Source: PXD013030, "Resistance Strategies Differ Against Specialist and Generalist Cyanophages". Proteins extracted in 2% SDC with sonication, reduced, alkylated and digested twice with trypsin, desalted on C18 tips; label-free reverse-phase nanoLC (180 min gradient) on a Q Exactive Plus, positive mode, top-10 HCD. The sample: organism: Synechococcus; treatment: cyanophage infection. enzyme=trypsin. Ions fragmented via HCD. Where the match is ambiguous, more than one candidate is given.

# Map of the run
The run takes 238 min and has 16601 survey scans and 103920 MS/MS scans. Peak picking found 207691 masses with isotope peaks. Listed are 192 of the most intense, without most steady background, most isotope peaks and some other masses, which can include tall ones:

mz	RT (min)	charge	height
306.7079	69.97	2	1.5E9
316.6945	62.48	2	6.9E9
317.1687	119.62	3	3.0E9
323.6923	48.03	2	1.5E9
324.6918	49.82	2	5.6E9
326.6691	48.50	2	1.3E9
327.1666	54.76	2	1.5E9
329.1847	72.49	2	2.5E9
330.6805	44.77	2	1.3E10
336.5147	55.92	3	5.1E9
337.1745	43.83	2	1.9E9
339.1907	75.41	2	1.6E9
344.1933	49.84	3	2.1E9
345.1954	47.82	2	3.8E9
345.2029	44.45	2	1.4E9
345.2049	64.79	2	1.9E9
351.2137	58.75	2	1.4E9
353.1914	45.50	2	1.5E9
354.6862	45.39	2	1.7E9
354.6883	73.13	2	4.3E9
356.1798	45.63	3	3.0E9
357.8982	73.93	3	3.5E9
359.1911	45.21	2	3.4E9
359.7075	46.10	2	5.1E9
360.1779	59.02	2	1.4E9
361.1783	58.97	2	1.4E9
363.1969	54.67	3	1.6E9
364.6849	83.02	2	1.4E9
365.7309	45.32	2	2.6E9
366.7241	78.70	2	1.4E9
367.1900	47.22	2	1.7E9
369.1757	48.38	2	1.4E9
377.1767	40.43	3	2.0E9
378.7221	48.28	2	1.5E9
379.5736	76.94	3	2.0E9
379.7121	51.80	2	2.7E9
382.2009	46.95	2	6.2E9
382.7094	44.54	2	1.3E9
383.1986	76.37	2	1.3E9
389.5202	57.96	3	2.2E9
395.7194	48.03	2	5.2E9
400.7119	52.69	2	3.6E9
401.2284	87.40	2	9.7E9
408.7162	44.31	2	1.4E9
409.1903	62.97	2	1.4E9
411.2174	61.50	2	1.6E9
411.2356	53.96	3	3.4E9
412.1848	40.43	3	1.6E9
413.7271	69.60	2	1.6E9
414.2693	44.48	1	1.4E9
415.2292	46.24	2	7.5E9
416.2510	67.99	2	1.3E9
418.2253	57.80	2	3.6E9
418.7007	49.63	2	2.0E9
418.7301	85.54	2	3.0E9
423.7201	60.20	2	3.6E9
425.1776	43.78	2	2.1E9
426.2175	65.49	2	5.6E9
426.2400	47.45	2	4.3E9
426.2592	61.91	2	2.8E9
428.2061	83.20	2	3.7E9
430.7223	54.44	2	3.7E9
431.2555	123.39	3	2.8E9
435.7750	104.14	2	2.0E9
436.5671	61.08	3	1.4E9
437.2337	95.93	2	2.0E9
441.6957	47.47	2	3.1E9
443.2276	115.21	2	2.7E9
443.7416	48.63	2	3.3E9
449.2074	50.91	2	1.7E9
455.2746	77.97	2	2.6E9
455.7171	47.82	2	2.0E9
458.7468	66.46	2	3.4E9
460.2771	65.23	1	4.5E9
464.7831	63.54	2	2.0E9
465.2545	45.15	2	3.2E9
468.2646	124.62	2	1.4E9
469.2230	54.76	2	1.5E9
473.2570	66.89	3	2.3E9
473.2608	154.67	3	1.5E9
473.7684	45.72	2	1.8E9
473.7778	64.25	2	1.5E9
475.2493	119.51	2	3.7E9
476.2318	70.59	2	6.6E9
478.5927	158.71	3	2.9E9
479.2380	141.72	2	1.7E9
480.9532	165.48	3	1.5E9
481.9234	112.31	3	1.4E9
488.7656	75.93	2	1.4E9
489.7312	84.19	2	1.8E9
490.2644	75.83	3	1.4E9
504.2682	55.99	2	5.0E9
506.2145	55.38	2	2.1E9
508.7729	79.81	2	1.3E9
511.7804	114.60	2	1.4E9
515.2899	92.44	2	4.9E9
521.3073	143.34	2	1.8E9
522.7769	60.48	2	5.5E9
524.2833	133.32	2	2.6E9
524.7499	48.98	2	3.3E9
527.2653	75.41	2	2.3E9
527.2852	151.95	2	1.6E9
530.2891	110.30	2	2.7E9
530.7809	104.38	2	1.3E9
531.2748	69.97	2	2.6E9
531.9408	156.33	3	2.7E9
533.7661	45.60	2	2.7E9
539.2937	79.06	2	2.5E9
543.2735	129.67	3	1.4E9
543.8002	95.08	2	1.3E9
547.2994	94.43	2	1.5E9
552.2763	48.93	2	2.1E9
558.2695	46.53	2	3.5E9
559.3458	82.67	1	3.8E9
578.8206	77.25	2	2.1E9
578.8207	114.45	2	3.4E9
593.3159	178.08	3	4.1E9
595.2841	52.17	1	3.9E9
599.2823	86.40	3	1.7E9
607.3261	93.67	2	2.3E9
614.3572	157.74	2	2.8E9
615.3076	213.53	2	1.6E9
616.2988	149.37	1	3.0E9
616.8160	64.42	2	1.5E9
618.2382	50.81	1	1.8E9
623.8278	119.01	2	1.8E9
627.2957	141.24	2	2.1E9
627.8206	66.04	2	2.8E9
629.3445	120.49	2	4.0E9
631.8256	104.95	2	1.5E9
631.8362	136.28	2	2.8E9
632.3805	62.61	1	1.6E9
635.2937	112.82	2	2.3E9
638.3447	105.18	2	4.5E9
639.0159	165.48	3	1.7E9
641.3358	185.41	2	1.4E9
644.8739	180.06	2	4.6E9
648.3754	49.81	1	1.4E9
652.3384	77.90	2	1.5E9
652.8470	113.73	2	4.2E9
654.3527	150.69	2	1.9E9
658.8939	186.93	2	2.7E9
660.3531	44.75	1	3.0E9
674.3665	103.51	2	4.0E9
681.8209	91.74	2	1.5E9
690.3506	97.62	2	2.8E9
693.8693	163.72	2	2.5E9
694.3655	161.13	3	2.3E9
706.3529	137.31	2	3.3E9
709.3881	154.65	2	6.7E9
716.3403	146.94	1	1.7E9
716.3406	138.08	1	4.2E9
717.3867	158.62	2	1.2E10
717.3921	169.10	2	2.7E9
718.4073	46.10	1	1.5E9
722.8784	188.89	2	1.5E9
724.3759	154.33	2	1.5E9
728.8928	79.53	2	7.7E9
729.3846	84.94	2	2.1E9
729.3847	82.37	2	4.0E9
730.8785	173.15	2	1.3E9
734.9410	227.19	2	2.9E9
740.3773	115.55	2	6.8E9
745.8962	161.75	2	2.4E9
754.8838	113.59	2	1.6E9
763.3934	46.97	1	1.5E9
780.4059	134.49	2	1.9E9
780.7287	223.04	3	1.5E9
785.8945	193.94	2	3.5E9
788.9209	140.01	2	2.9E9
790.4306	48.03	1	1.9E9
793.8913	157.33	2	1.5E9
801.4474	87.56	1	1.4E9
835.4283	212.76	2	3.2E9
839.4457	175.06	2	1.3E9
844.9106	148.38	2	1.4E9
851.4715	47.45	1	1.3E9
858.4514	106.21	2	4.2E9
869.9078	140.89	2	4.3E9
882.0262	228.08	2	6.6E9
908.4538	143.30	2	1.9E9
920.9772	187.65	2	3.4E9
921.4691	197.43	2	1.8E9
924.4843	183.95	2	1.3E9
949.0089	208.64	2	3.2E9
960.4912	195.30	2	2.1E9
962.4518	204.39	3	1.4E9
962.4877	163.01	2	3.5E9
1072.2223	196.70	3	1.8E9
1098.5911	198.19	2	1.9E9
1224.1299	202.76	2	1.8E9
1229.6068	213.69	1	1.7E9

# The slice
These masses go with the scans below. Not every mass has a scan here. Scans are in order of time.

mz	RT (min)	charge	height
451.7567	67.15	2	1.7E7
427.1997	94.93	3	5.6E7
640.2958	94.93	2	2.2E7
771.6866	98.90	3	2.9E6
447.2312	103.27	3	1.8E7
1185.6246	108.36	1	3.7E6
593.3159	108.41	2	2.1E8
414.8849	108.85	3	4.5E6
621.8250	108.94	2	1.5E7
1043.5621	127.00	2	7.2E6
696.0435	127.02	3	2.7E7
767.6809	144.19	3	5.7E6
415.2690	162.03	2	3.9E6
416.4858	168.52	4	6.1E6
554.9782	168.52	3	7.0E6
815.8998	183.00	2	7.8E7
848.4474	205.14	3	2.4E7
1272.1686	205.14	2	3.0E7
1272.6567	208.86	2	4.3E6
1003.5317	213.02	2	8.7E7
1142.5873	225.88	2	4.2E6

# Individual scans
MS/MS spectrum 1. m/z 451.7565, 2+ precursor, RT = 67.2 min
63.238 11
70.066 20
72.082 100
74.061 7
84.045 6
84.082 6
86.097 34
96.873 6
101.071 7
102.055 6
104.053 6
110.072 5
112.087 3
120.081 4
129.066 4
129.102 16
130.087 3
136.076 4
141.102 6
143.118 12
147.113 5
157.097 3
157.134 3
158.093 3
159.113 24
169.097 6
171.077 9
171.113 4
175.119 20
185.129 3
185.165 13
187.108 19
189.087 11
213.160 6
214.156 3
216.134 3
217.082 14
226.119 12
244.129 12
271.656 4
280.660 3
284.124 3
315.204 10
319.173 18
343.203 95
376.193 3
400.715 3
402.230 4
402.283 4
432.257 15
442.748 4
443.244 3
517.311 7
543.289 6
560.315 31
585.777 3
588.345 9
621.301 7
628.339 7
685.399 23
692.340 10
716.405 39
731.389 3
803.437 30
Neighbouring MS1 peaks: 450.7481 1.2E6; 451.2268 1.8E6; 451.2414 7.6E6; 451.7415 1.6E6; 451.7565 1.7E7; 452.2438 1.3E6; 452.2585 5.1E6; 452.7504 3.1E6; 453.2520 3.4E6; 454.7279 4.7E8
Ion assignments: 72.082 is immonium V, 84.045 is immonium Q-NH3, 86.097 is immonium L/I, 101.071 is immonium Q, 112.087 is immonium R-NH3, 129.102 is internal GV-CO, 143.118 is internal IG-CO, 157.097 is internal GV, 158.093 is y1-NH3, 159.113 is a2, 169.097 is b2-H2O, 171.113 is internal IG, 175.119 is y1, 187.108 is b2, 216.134 is a3, 226.119 is b3-H2O, 244.129 is b3, 271.656 is y5-H2O^2+, 280.660 is y5^2+, 319.173 is y3, 432.257 is y4, 442.748 is parent-H2O^2+, 443.244 is parent-NH3^2+, 543.289 is y5-NH3, 560.315 is y5, 716.405 is y7, 803.437 is y8
Call: VSGVQIGSR
Chance of being right: 99%

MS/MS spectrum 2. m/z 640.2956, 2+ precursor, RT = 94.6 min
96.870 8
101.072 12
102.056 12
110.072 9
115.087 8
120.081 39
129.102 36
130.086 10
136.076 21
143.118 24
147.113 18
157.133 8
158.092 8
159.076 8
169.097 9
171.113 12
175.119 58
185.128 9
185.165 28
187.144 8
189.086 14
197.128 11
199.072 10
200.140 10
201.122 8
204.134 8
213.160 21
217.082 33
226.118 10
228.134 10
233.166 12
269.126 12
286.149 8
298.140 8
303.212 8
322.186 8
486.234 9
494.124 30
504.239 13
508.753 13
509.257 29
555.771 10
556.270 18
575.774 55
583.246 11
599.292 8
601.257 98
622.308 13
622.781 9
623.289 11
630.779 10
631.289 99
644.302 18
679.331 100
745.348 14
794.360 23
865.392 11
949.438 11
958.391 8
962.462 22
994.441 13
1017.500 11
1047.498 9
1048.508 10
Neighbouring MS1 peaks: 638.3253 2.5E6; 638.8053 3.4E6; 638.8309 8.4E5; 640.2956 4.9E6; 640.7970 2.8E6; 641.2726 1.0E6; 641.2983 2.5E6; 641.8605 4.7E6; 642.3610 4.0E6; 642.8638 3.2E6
Ion assignments: 102.056 is a1, 120.081 is immonium F, 158.092 is y1-NH3, 175.119 is y1, 269.126 is b2-NH3, 286.149 is b2, 322.186 is y2, 486.234 is b4, 575.774 is y9^2+, 583.246 is b5-H2O, 601.257 is b5, 622.308 is y4, 631.289 is parent-H2O^2+, 679.331 is y5, 794.360 is y6, 865.392 is y7, 958.391 is b8, 994.441 is y8
Call: EREAN[Deamidated]GWNFR
Chance of being right: 99%

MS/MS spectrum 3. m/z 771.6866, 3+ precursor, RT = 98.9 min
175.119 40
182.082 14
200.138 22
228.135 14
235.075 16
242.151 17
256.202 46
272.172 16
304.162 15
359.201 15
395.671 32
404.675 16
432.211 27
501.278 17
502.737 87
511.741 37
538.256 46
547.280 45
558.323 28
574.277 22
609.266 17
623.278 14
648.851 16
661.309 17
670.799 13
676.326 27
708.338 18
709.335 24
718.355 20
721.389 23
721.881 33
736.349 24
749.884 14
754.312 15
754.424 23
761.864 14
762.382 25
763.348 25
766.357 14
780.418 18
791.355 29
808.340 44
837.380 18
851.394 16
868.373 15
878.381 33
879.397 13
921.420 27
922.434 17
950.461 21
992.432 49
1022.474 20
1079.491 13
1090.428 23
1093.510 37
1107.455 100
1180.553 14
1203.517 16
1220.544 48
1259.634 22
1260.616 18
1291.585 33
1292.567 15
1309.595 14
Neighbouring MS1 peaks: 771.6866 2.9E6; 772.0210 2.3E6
Ion assignments: 175.119 is y1, 235.075 is internal SM[Oxidation], 304.162 is y2, 395.671 is b7-H2O^2+, 404.675 is b7^2+, 502.737 is b9-H2O^2+, 511.741 is b9^2+, 538.256 is b10-H2O^2+, 547.280 is y5, 574.277 is b5, 661.309 is b6, 676.326 is y6, 709.335 is b13-H2O^2+, 761.864 is b14^2+, 791.355 is y7, 808.340 is b7, 878.381 is y8, 921.420 is b8, 992.432 is y9, 1022.474 is b9, 1090.428 is y10-NH3, 1093.510 is b10, 1107.455 is y10, 1203.517 is y11-NH3, 1220.544 is y11, 1291.585 is y12
Call: RAM[Oxidation]AQSM[Oxidation]LTALDNSDEGSVER
Chance of being right: 99%

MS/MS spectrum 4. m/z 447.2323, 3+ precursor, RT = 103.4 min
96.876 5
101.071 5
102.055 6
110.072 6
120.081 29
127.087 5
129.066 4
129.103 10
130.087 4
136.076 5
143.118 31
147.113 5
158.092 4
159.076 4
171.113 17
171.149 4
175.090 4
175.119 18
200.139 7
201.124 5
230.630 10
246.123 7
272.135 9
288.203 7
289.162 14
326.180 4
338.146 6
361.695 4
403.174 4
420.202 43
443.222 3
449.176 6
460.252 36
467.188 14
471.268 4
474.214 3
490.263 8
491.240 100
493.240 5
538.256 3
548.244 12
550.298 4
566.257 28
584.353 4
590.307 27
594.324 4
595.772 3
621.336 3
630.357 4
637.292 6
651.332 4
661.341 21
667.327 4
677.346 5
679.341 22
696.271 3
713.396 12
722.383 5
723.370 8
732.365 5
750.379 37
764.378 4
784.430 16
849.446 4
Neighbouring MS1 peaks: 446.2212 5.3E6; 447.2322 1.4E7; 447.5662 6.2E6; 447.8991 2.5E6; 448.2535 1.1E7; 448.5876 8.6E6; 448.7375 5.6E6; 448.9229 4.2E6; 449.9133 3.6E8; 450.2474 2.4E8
Ion assignments: 102.055 is a1, 110.072 is immonium H, 143.118 is internal AV-CO, 158.092 is y1-NH3, 171.113 is internal AV, 175.119 is y1, 246.123 is y4^2+, 272.135 is y2-NH3, 289.162 is y2, 338.146 is b3, 403.174 is y3-NH3, 420.202 is y3, 449.176 is b4-H2O, 467.188 is b4, 474.214 is y4-NH3, 491.240 is y4, 548.244 is b5-H2O, 566.257 is b5, 590.307 is y5, 661.341 is y6, 679.341 is b6, 722.383 is a7, 732.365 is b7-H2O, 750.379 is b7, 849.446 is b8
Call: EAHEVLAVAMNR
Chance of being right: 99%

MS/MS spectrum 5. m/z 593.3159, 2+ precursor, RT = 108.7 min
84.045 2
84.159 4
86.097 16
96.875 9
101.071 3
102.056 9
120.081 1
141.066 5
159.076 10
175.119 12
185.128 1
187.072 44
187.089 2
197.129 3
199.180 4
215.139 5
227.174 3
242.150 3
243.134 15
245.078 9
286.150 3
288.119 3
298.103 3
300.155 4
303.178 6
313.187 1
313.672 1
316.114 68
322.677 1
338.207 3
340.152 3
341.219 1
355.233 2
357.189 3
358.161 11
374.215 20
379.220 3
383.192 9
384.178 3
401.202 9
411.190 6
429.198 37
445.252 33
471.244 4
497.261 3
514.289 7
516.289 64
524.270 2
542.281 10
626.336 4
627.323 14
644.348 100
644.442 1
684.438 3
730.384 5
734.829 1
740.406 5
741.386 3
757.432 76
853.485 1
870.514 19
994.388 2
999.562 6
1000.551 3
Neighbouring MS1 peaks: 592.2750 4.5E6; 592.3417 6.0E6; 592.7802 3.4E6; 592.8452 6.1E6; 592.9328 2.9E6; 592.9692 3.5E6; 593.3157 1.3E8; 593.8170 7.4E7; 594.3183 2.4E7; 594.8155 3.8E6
Ion assignments: 84.045 is immonium E-H2O, 86.097 is immonium L/I, 101.071 is immonium Q, 102.056 is immonium E, 159.076 is a2, 175.119 is y1, 187.072 is b2, 199.180 is internal LL-CO, 215.139 is internal EL-CO, 227.174 is internal LL, 242.150 is internal LQ, 243.134 is internal EL, 245.078 is internal DE, 286.150 is y2-NH3, 288.119 is a3, 298.103 is b3-H2O, 303.178 is y2, 313.187 is internal LQA, 316.114 is b3, 322.677 is y6^2+, 340.152 is internal DEL-H2O, 355.233 is internal LLQ, 357.189 is y3-NH3, 358.161 is internal DEL, 374.215 is y3, 379.220 is y7^2+, 401.202 is a4, 411.190 is b4-H2O, 429.198 is b4, 445.252 is y4, 471.244 is internal DELL, 514.289 is a5, 516.289 is y5, 524.270 is b5-H2O, 542.281 is b5, 627.323 is y6-NH3, 644.348 is y6, 740.406 is y7-NH3, 757.432 is y7, 853.485 is y8-NH3, 870.514 is y8, 999.562 is y9
Call: ADELLQAAAQR
Chance of being right: 99%

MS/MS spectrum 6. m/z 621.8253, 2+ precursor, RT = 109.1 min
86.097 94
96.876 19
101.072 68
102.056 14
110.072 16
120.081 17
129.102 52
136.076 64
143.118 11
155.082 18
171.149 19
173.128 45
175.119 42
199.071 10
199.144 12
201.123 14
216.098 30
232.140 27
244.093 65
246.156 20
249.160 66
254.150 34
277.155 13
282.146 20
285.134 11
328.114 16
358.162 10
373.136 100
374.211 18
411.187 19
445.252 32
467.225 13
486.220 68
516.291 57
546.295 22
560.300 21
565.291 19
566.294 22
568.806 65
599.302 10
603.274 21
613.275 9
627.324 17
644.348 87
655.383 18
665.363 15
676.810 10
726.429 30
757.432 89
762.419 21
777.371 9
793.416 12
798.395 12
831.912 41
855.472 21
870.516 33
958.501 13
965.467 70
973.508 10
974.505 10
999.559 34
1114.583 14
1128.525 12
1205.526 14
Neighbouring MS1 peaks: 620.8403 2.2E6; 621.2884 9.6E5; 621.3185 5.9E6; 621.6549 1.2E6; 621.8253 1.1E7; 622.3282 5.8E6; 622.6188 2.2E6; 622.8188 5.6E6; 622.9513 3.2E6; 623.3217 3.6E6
Compared with scan 5, this peptide measures about 57.02 Da heavier. The peaks in common include that scan's y1, y3, y4, y5, y6, y7, y8 and y9. Shifted by that mass: that scan's b2 to 244.093, b3 to 373.136, b4 to 486.220, b5 to 599.302.
Ion assignments: 86.097 is immonium L/I, 101.072 is a1, 102.056 is immonium E, 175.119 is y1, 216.098 is a2, 244.093 is b2, 358.162 is internal DEL, 373.136 is b3, 374.211 is y3, 445.252 is y4, 486.220 is b4, 516.291 is y5, 599.302 is b5, 627.324 is y6-NH3, 644.348 is y6, 757.432 is y7, 798.395 is b7, 870.516 is y8, 999.559 is y9, 1114.583 is y10
Call: [Carbamidomethyl]-ADELLQAAAQR
Chance of being right: 85%

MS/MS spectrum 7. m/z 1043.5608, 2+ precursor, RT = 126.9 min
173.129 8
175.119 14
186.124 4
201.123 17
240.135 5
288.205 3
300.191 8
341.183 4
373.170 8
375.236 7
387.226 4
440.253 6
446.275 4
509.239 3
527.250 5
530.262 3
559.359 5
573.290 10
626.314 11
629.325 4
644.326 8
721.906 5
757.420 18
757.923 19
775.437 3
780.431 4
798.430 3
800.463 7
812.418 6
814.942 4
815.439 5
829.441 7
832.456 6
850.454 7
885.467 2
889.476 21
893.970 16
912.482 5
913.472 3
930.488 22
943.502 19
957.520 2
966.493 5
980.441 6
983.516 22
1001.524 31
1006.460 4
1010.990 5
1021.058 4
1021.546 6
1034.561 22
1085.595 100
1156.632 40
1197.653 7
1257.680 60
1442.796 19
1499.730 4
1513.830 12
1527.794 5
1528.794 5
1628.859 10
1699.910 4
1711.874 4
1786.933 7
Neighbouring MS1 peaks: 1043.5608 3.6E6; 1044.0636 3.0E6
Ion assignments: 173.129 is a2, 175.119 is y1, 201.123 is b2, 288.205 is y2, 300.191 is b3, 373.170 is internal VSAD, 375.236 is y3, 387.226 is b4, 440.253 is b5-H2O, 446.275 is y4, 527.250 is internal PVGGSE, 559.359 is y5, 573.290 is b6, 626.314 is b7-H2O, 644.326 is b7, 721.906 is y14^2+, 757.420 is y15^2+, 757.923 is y15^2+ 13C, 775.437 is y7, 812.418 is b8-NH3, 814.942 is y16^2+, 815.439 is y8-NH3, 829.441 is b8, 832.456 is y8, 850.454 is y17^2+, 885.467 is y18-NH3^2+, 889.476 is y9, 893.970 is y18^2+, 912.482 is b9-H2O, 913.472 is b9-NH3, 930.488 is b9, 943.502 is y19^2+, 983.516 is b10-H2O, 1001.524 is b10, 1034.561 is parent-H2O^2+, 1085.595 is y11, 1156.632 is y12, 1197.653 is b12, 1257.680 is y13, 1442.796 is y14, 1513.830 is y15, 1628.859 is y16, 1699.910 is y17, 1711.874 is b18, 1786.933 is y18
Call: TVVSADAK[Carbamidomethyl]TAPVGGSELASLR
Chance of being right: 90%

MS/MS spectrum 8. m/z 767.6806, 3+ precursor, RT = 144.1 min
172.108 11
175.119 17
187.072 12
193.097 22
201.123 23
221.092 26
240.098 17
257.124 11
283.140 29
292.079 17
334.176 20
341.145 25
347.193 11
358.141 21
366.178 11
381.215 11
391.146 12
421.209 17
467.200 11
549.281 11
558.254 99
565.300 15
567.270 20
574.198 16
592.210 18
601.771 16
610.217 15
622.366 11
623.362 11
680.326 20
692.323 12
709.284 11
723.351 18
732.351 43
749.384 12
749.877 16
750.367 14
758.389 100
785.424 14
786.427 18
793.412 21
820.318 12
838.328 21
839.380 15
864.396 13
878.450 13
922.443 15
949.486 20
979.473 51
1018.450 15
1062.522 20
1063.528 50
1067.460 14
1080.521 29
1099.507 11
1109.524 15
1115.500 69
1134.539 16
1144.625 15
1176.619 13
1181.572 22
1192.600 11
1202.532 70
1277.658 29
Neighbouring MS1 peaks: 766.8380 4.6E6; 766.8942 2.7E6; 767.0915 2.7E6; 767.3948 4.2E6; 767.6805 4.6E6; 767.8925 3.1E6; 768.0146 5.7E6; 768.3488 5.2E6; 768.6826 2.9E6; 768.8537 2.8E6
Ion assignments: 201.123 is a2, 283.140 is internal PGQ, 347.193 is y3, 358.141 is b3-H2O, 565.300 is y5, 592.210 is b5-H2O, 610.217 is b5, 680.326 is y6, 709.284 is b6, 723.351 is y14-H2O^2+, 732.351 is y14^2+, 793.412 is y7, 820.318 is b7-H2O, 838.328 is b7, 922.443 is y8, 979.473 is y9, 1062.522 is y10-H2O, 1080.521 is y10, 1181.572 is y11
Call: EVM[Oxidation]SM[Oxidation]VEPGQTTGELDAFAEK
Chance of being right: 99%

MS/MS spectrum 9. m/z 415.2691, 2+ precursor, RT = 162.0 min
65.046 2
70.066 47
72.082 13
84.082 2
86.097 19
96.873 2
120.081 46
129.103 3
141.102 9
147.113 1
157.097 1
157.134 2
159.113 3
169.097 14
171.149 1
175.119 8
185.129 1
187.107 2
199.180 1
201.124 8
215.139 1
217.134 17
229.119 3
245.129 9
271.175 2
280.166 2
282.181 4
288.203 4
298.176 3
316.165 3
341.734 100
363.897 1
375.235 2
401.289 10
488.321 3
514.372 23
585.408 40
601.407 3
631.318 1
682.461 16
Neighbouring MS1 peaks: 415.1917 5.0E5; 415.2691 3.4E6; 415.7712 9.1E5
Ion assignments: 70.066 is immonium P, 86.097 is immonium L/I, 120.081 is immonium F, 141.102 is internal PA-CO, 157.134 is internal AL-CO, 169.097 is internal PA, 175.119 is y1, 185.129 is internal AL, 217.134 is a2, 245.129 is b2, 271.175 is y2-NH3, 282.181 is internal PAL, 288.203 is y2, 316.165 is b3, 341.734 is y6^2+, 401.289 is y3, 514.372 is y4, 585.408 is y5, 682.461 is y6
Call: FPALLLR
Chance of being right: 99%

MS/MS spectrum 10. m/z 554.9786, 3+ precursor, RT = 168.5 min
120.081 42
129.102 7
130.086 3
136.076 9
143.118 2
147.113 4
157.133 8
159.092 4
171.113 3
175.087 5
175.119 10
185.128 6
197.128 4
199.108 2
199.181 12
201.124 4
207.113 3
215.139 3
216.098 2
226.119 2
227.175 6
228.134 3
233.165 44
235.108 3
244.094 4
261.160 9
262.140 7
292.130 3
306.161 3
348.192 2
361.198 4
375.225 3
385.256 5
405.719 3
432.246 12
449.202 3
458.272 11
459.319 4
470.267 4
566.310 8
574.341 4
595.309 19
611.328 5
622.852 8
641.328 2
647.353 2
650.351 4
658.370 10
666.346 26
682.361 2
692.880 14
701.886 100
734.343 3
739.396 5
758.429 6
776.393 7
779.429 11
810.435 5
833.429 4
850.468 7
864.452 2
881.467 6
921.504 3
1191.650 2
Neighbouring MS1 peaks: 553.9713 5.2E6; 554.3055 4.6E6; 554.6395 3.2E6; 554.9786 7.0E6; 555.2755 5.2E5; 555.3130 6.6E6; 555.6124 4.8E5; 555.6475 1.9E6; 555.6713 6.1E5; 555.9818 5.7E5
Ion assignments: 120.081 is immonium F, 157.133 is internal AI-CO, 175.119 is y1, 185.128 is internal AI, 197.128 is internal IT-H2O, 199.181 is internal LL-CO, 201.124 is internal IS, 215.139 is internal IT, 227.175 is internal LL, 233.165 is a2, 261.160 is b2, 348.192 is b3, 458.272 is y7^2+, 459.319 is y3, 566.310 is y9^2+, 574.341 is y4, 622.852 is y10^2+, 658.370 is y11^2+, 692.880 is y12-H2O^2+, 701.886 is y12^2+, 758.429 is y13^2+
Call: FISAITDLLDDKRR
Chance of being right: 99%

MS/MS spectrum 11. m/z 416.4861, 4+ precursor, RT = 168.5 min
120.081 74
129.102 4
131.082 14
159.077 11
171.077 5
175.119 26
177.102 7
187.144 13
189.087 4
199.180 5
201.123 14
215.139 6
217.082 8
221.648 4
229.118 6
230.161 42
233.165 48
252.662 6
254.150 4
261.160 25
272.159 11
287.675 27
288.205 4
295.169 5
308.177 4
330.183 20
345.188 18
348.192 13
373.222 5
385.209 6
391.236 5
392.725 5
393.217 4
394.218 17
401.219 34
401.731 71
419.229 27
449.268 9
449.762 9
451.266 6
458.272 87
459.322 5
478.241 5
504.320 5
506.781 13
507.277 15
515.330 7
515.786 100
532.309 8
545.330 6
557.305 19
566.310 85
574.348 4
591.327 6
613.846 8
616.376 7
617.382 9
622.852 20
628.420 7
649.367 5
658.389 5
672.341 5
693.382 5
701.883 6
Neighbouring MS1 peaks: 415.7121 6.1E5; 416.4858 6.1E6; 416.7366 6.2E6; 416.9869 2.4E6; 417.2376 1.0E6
Same neutral mass as scan 10, at another charge and at about the same time. Recurring here: that scan's b2, b3, y1, y7^2+, y9^2+, y10^2+ and y12^2+.
Ion assignments: 120.081 is immonium F, 131.082 is internal SA-CO, 159.077 is internal SA, 175.119 is y1, 187.144 is internal IT-CO, 189.087 is internal TD-CO, 201.123 is internal IS, 215.139 is internal IT, 217.082 is internal TD, 221.648 is y3-NH3^2+, 229.118 is internal DL, 230.161 is y3^2+, 233.165 is a2, 254.150 is internal ISA-H2O, 261.160 is b2, 272.159 is internal ISA, 287.675 is y4^2+, 330.183 is b3-H2O, 345.188 is y5^2+, 348.192 is b3, 391.236 is a4, 392.725 is y6-H2O^2+, 393.217 is y6-NH3^2+, 401.219 is b4-H2O, 401.731 is y6^2+, 419.229 is b4, 449.268 is y7-H2O^2+, 449.762 is y7-NH3^2+, 458.272 is y7^2+, 504.320 is a5, 506.781 is y8-H2O^2+, 507.277 is y8-NH3^2+, 515.786 is y8^2+, 532.309 is b5, 566.310 is y9^2+, 613.846 is y10-H2O^2+, 622.852 is y10^2+, 649.367 is y11-H2O^2+, 672.341 is y5-NH3, 701.883 is y12^2+
Call: FISAITDLLDDKRR
Chance of being right: 99%

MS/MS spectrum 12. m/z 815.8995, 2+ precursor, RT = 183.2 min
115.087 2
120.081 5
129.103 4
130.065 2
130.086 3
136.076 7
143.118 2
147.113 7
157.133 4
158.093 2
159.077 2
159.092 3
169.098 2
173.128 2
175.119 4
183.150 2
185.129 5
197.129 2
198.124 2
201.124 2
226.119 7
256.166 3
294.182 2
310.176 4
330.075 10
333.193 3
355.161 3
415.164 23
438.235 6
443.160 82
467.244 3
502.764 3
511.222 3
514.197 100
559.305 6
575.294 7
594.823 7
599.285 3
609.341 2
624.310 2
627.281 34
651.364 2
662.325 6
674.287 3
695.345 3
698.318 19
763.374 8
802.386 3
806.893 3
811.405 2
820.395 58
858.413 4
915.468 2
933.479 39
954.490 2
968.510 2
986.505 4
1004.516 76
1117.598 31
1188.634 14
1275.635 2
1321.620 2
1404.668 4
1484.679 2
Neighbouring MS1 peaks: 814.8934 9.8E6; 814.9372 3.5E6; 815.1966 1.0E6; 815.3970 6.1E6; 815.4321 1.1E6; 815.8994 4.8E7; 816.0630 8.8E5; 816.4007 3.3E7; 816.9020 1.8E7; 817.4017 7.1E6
Ion assignments: 129.103 is y1-H2O, 130.086 is y1-NH3, 136.076 is immonium Y, 147.113 is y1, 157.133 is internal AL-CO, 159.077 is internal GT, 185.129 is internal AL, 256.166 is internal ALA, 310.176 is y2, 330.075 is b3, 415.164 is a4, 438.235 is y4, 443.160 is b4, 467.244 is y9^2+, 502.764 is y10^2+, 514.197 is b5, 559.305 is y11^2+, 575.294 is y5, 594.823 is y12^2+, 599.285 is a6, 627.281 is b6, 651.364 is y13^2+, 662.325 is y6, 698.318 is b7, 763.374 is y7, 802.386 is y8-H2O, 806.893 is parent-H2O^2+, 811.405 is b8, 820.395 is y8, 915.468 is y9-H2O, 933.479 is y9, 986.505 is y10-H2O, 1004.516 is y10, 1117.598 is y11, 1188.634 is y12, 1321.620 is b14, 1484.679 is b15
Call: C[Pyro-carbamidomethyl]DALAIAIGTSHGAYK
Chance of being right: 70%

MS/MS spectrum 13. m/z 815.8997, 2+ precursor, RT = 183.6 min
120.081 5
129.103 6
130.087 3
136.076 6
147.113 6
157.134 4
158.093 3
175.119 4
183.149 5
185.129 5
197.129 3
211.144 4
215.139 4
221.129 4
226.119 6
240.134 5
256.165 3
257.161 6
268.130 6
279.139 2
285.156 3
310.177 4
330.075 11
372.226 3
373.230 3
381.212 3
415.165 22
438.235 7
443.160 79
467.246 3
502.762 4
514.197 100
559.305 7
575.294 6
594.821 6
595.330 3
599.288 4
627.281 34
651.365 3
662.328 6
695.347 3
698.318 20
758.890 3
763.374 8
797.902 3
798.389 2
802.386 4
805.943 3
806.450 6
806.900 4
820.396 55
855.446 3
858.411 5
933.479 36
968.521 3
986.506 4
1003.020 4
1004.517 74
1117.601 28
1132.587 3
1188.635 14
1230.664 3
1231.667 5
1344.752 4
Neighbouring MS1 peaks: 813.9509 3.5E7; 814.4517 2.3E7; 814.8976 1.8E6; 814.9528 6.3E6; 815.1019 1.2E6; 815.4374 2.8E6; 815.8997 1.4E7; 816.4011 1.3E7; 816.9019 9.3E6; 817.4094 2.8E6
Ion assignments: 129.103 is y1-H2O, 130.087 is y1-NH3, 136.076 is immonium Y, 147.113 is y1, 157.134 is internal AL-CO, 185.129 is internal AL, 256.165 is internal ALA, 310.177 is y2, 330.075 is b3, 381.212 is y3, 415.165 is a4, 438.235 is y4, 443.160 is b4, 467.246 is y9^2+, 502.762 is y10^2+, 514.197 is b5, 559.305 is y11^2+, 575.294 is y5, 594.821 is y12^2+, 599.288 is a6, 627.281 is b6, 651.365 is y13^2+, 662.328 is y6, 698.318 is b7, 763.374 is y7, 802.386 is y8-H2O, 806.900 is parent-H2O^2+, 820.396 is y8, 933.479 is y9, 986.506 is y10-H2O, 1004.517 is y10, 1117.601 is y11, 1188.635 is y12
Call: C[Pyro-carbamidomethyl]DALAIAIGTSHGAYK
Chance of being right: 70%

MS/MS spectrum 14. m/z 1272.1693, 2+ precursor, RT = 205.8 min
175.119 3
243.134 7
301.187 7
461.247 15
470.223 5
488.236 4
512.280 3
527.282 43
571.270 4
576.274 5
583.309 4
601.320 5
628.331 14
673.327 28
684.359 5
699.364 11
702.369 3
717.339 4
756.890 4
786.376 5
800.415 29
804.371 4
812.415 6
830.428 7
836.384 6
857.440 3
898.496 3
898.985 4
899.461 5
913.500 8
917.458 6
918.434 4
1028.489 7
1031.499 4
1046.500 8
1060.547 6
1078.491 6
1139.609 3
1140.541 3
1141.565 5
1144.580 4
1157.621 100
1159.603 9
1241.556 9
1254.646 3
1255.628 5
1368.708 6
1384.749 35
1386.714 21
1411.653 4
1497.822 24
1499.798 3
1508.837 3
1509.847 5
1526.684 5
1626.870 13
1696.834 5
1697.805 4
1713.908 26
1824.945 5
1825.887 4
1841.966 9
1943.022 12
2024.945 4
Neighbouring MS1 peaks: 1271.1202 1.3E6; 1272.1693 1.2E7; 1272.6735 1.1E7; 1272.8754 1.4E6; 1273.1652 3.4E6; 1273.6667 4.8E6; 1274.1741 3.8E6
Ion assignments: 243.134 is b2, 301.187 is y3, 527.282 is y5, 583.309 is b6-H2O, 601.320 is b6, 628.331 is y6, 684.359 is b7-H2O, 699.364 is y7, 702.369 is b7, 800.415 is y8, 812.415 is b8-H2O, 830.428 is b8, 913.500 is y9, 917.458 is b9, 1028.489 is b10-H2O, 1046.500 is b10, 1139.609 is y11-H2O, 1141.565 is b11-H2O, 1157.621 is y11, 1255.628 is b12-H2O, 1368.708 is b13-H2O, 1384.749 is y13, 1386.714 is b13, 1497.822 is y14, 1626.870 is y15, 1713.908 is y16, 1824.945 is y17-NH3, 1841.966 is y17, 1943.022 is y18
Call: IELSSATQSEINLPFITATPEGPK
Chance of being right: 99%

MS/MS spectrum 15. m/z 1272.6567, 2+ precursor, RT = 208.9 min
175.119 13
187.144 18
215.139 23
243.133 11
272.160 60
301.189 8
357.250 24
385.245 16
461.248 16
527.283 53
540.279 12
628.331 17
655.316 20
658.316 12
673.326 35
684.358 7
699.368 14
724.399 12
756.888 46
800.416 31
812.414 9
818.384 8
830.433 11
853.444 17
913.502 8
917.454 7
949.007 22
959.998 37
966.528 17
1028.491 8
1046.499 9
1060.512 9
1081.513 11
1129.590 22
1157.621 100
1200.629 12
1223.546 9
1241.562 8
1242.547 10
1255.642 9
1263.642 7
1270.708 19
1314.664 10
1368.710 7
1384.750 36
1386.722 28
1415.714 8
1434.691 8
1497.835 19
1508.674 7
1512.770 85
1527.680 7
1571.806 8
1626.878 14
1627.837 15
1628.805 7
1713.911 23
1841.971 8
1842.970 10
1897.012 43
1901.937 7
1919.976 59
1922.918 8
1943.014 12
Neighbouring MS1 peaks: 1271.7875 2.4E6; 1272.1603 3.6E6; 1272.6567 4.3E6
Ion assignments: 215.139 is a2, 243.133 is b2, 301.189 is y3, 527.283 is y5, 628.331 is y6, 684.358 is b7-H2O, 699.368 is y7, 800.416 is y8, 812.414 is b8-H2O, 830.433 is b8, 913.502 is y9, 917.454 is b9, 1028.491 is b10-H2O, 1046.499 is b10, 1157.621 is y11, 1270.708 is y12, 1368.710 is b13-H2O, 1384.750 is y13, 1386.722 is b13, 1497.835 is y14, 1626.878 is y15, 1713.911 is y16, 1841.971 is y17, 1842.970 is y17 13C, 1943.014 is y18
Call: IELSSATQSEINLPFITATPEGPK at M+1
Chance of being right: 90%

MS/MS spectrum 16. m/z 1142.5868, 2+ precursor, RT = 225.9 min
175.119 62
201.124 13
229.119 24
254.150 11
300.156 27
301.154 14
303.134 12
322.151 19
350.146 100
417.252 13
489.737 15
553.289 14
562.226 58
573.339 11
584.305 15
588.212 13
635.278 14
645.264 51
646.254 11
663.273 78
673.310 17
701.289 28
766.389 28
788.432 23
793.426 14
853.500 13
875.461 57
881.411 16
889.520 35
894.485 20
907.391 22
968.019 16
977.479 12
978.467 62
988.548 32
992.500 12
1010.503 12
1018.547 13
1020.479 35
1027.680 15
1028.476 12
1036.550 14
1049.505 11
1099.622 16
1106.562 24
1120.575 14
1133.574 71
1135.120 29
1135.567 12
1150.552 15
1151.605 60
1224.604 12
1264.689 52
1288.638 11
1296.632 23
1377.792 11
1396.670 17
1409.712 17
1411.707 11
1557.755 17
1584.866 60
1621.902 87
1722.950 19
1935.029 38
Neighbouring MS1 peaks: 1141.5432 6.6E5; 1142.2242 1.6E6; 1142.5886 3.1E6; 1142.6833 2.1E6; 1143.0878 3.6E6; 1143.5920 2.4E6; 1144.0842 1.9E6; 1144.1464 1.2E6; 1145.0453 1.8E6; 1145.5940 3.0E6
Ion assignments: 175.119 is y1, 201.124 is internal IS, 322.151 is a3, 350.146 is b3, 417.252 is y3, 562.226 is b5, 573.339 is y5, 635.278 is a6, 645.264 is b6-H2O, 646.254 is b6-NH3, 663.273 is b6, 788.432 is y8, 875.461 is y9, 907.391 is b8, 968.019 is y18^2+, 988.548 is y10, 1020.479 is b9, 1036.550 is y19^2+, 1133.574 is b10, 1151.605 is y11, 1264.689 is y12, 1296.632 is b11, 1377.792 is y13, 1409.712 is b12, 1621.902 is y15, 1722.950 is y16, 1935.029 is y18
Call: [Gln->pyro-Glu]-QTHPDTPFILYISGSAGVLER
Chance of being right: 99%

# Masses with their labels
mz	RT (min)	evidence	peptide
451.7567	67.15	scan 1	VSGVQIGSR
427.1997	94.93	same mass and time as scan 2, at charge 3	EREAN[Deamidated]GWNFR
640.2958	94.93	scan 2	EREAN[Deamidated]GWNFR
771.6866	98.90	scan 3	RAM[Oxidation]AQSM[Oxidation]LTALDNSDEGSVER
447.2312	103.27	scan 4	EAHEVLAVAMNR
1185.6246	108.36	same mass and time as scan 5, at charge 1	ADELLQAAAQR
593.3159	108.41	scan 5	ADELLQAAAQR
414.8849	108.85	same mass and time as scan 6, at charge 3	[Carbamidomethyl]-ADELLQAAAQR
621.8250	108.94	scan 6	[Carbamidomethyl]-ADELLQAAAQR
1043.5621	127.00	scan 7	TVVSADAK[Carbamidomethyl]TAPVGGSELASLR
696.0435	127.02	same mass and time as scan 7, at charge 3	TVVSADAK[Carbamidomethyl]TAPVGGSELASLR
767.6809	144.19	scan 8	EVM[Oxidation]SM[Oxidation]VEPGQTTGELDAFAEK
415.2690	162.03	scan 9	FPALLLR
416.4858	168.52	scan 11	FISAITDLLDDKRR
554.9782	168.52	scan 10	FISAITDLLDDKRR
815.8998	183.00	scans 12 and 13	C[Pyro-carbamidomethyl]DALAIAIGTSHGAYK (uncertain)
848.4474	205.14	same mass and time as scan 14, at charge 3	IELSSATQSEINLPFITATPEGPK
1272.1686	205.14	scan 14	IELSSATQSEINLPFITATPEGPK
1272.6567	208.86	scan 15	IELSSATQSEINLPFITATPEGPK at M+1
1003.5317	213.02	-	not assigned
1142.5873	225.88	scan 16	[Gln->pyro-Glu]-QTHPDTPFILYISGSAGVLER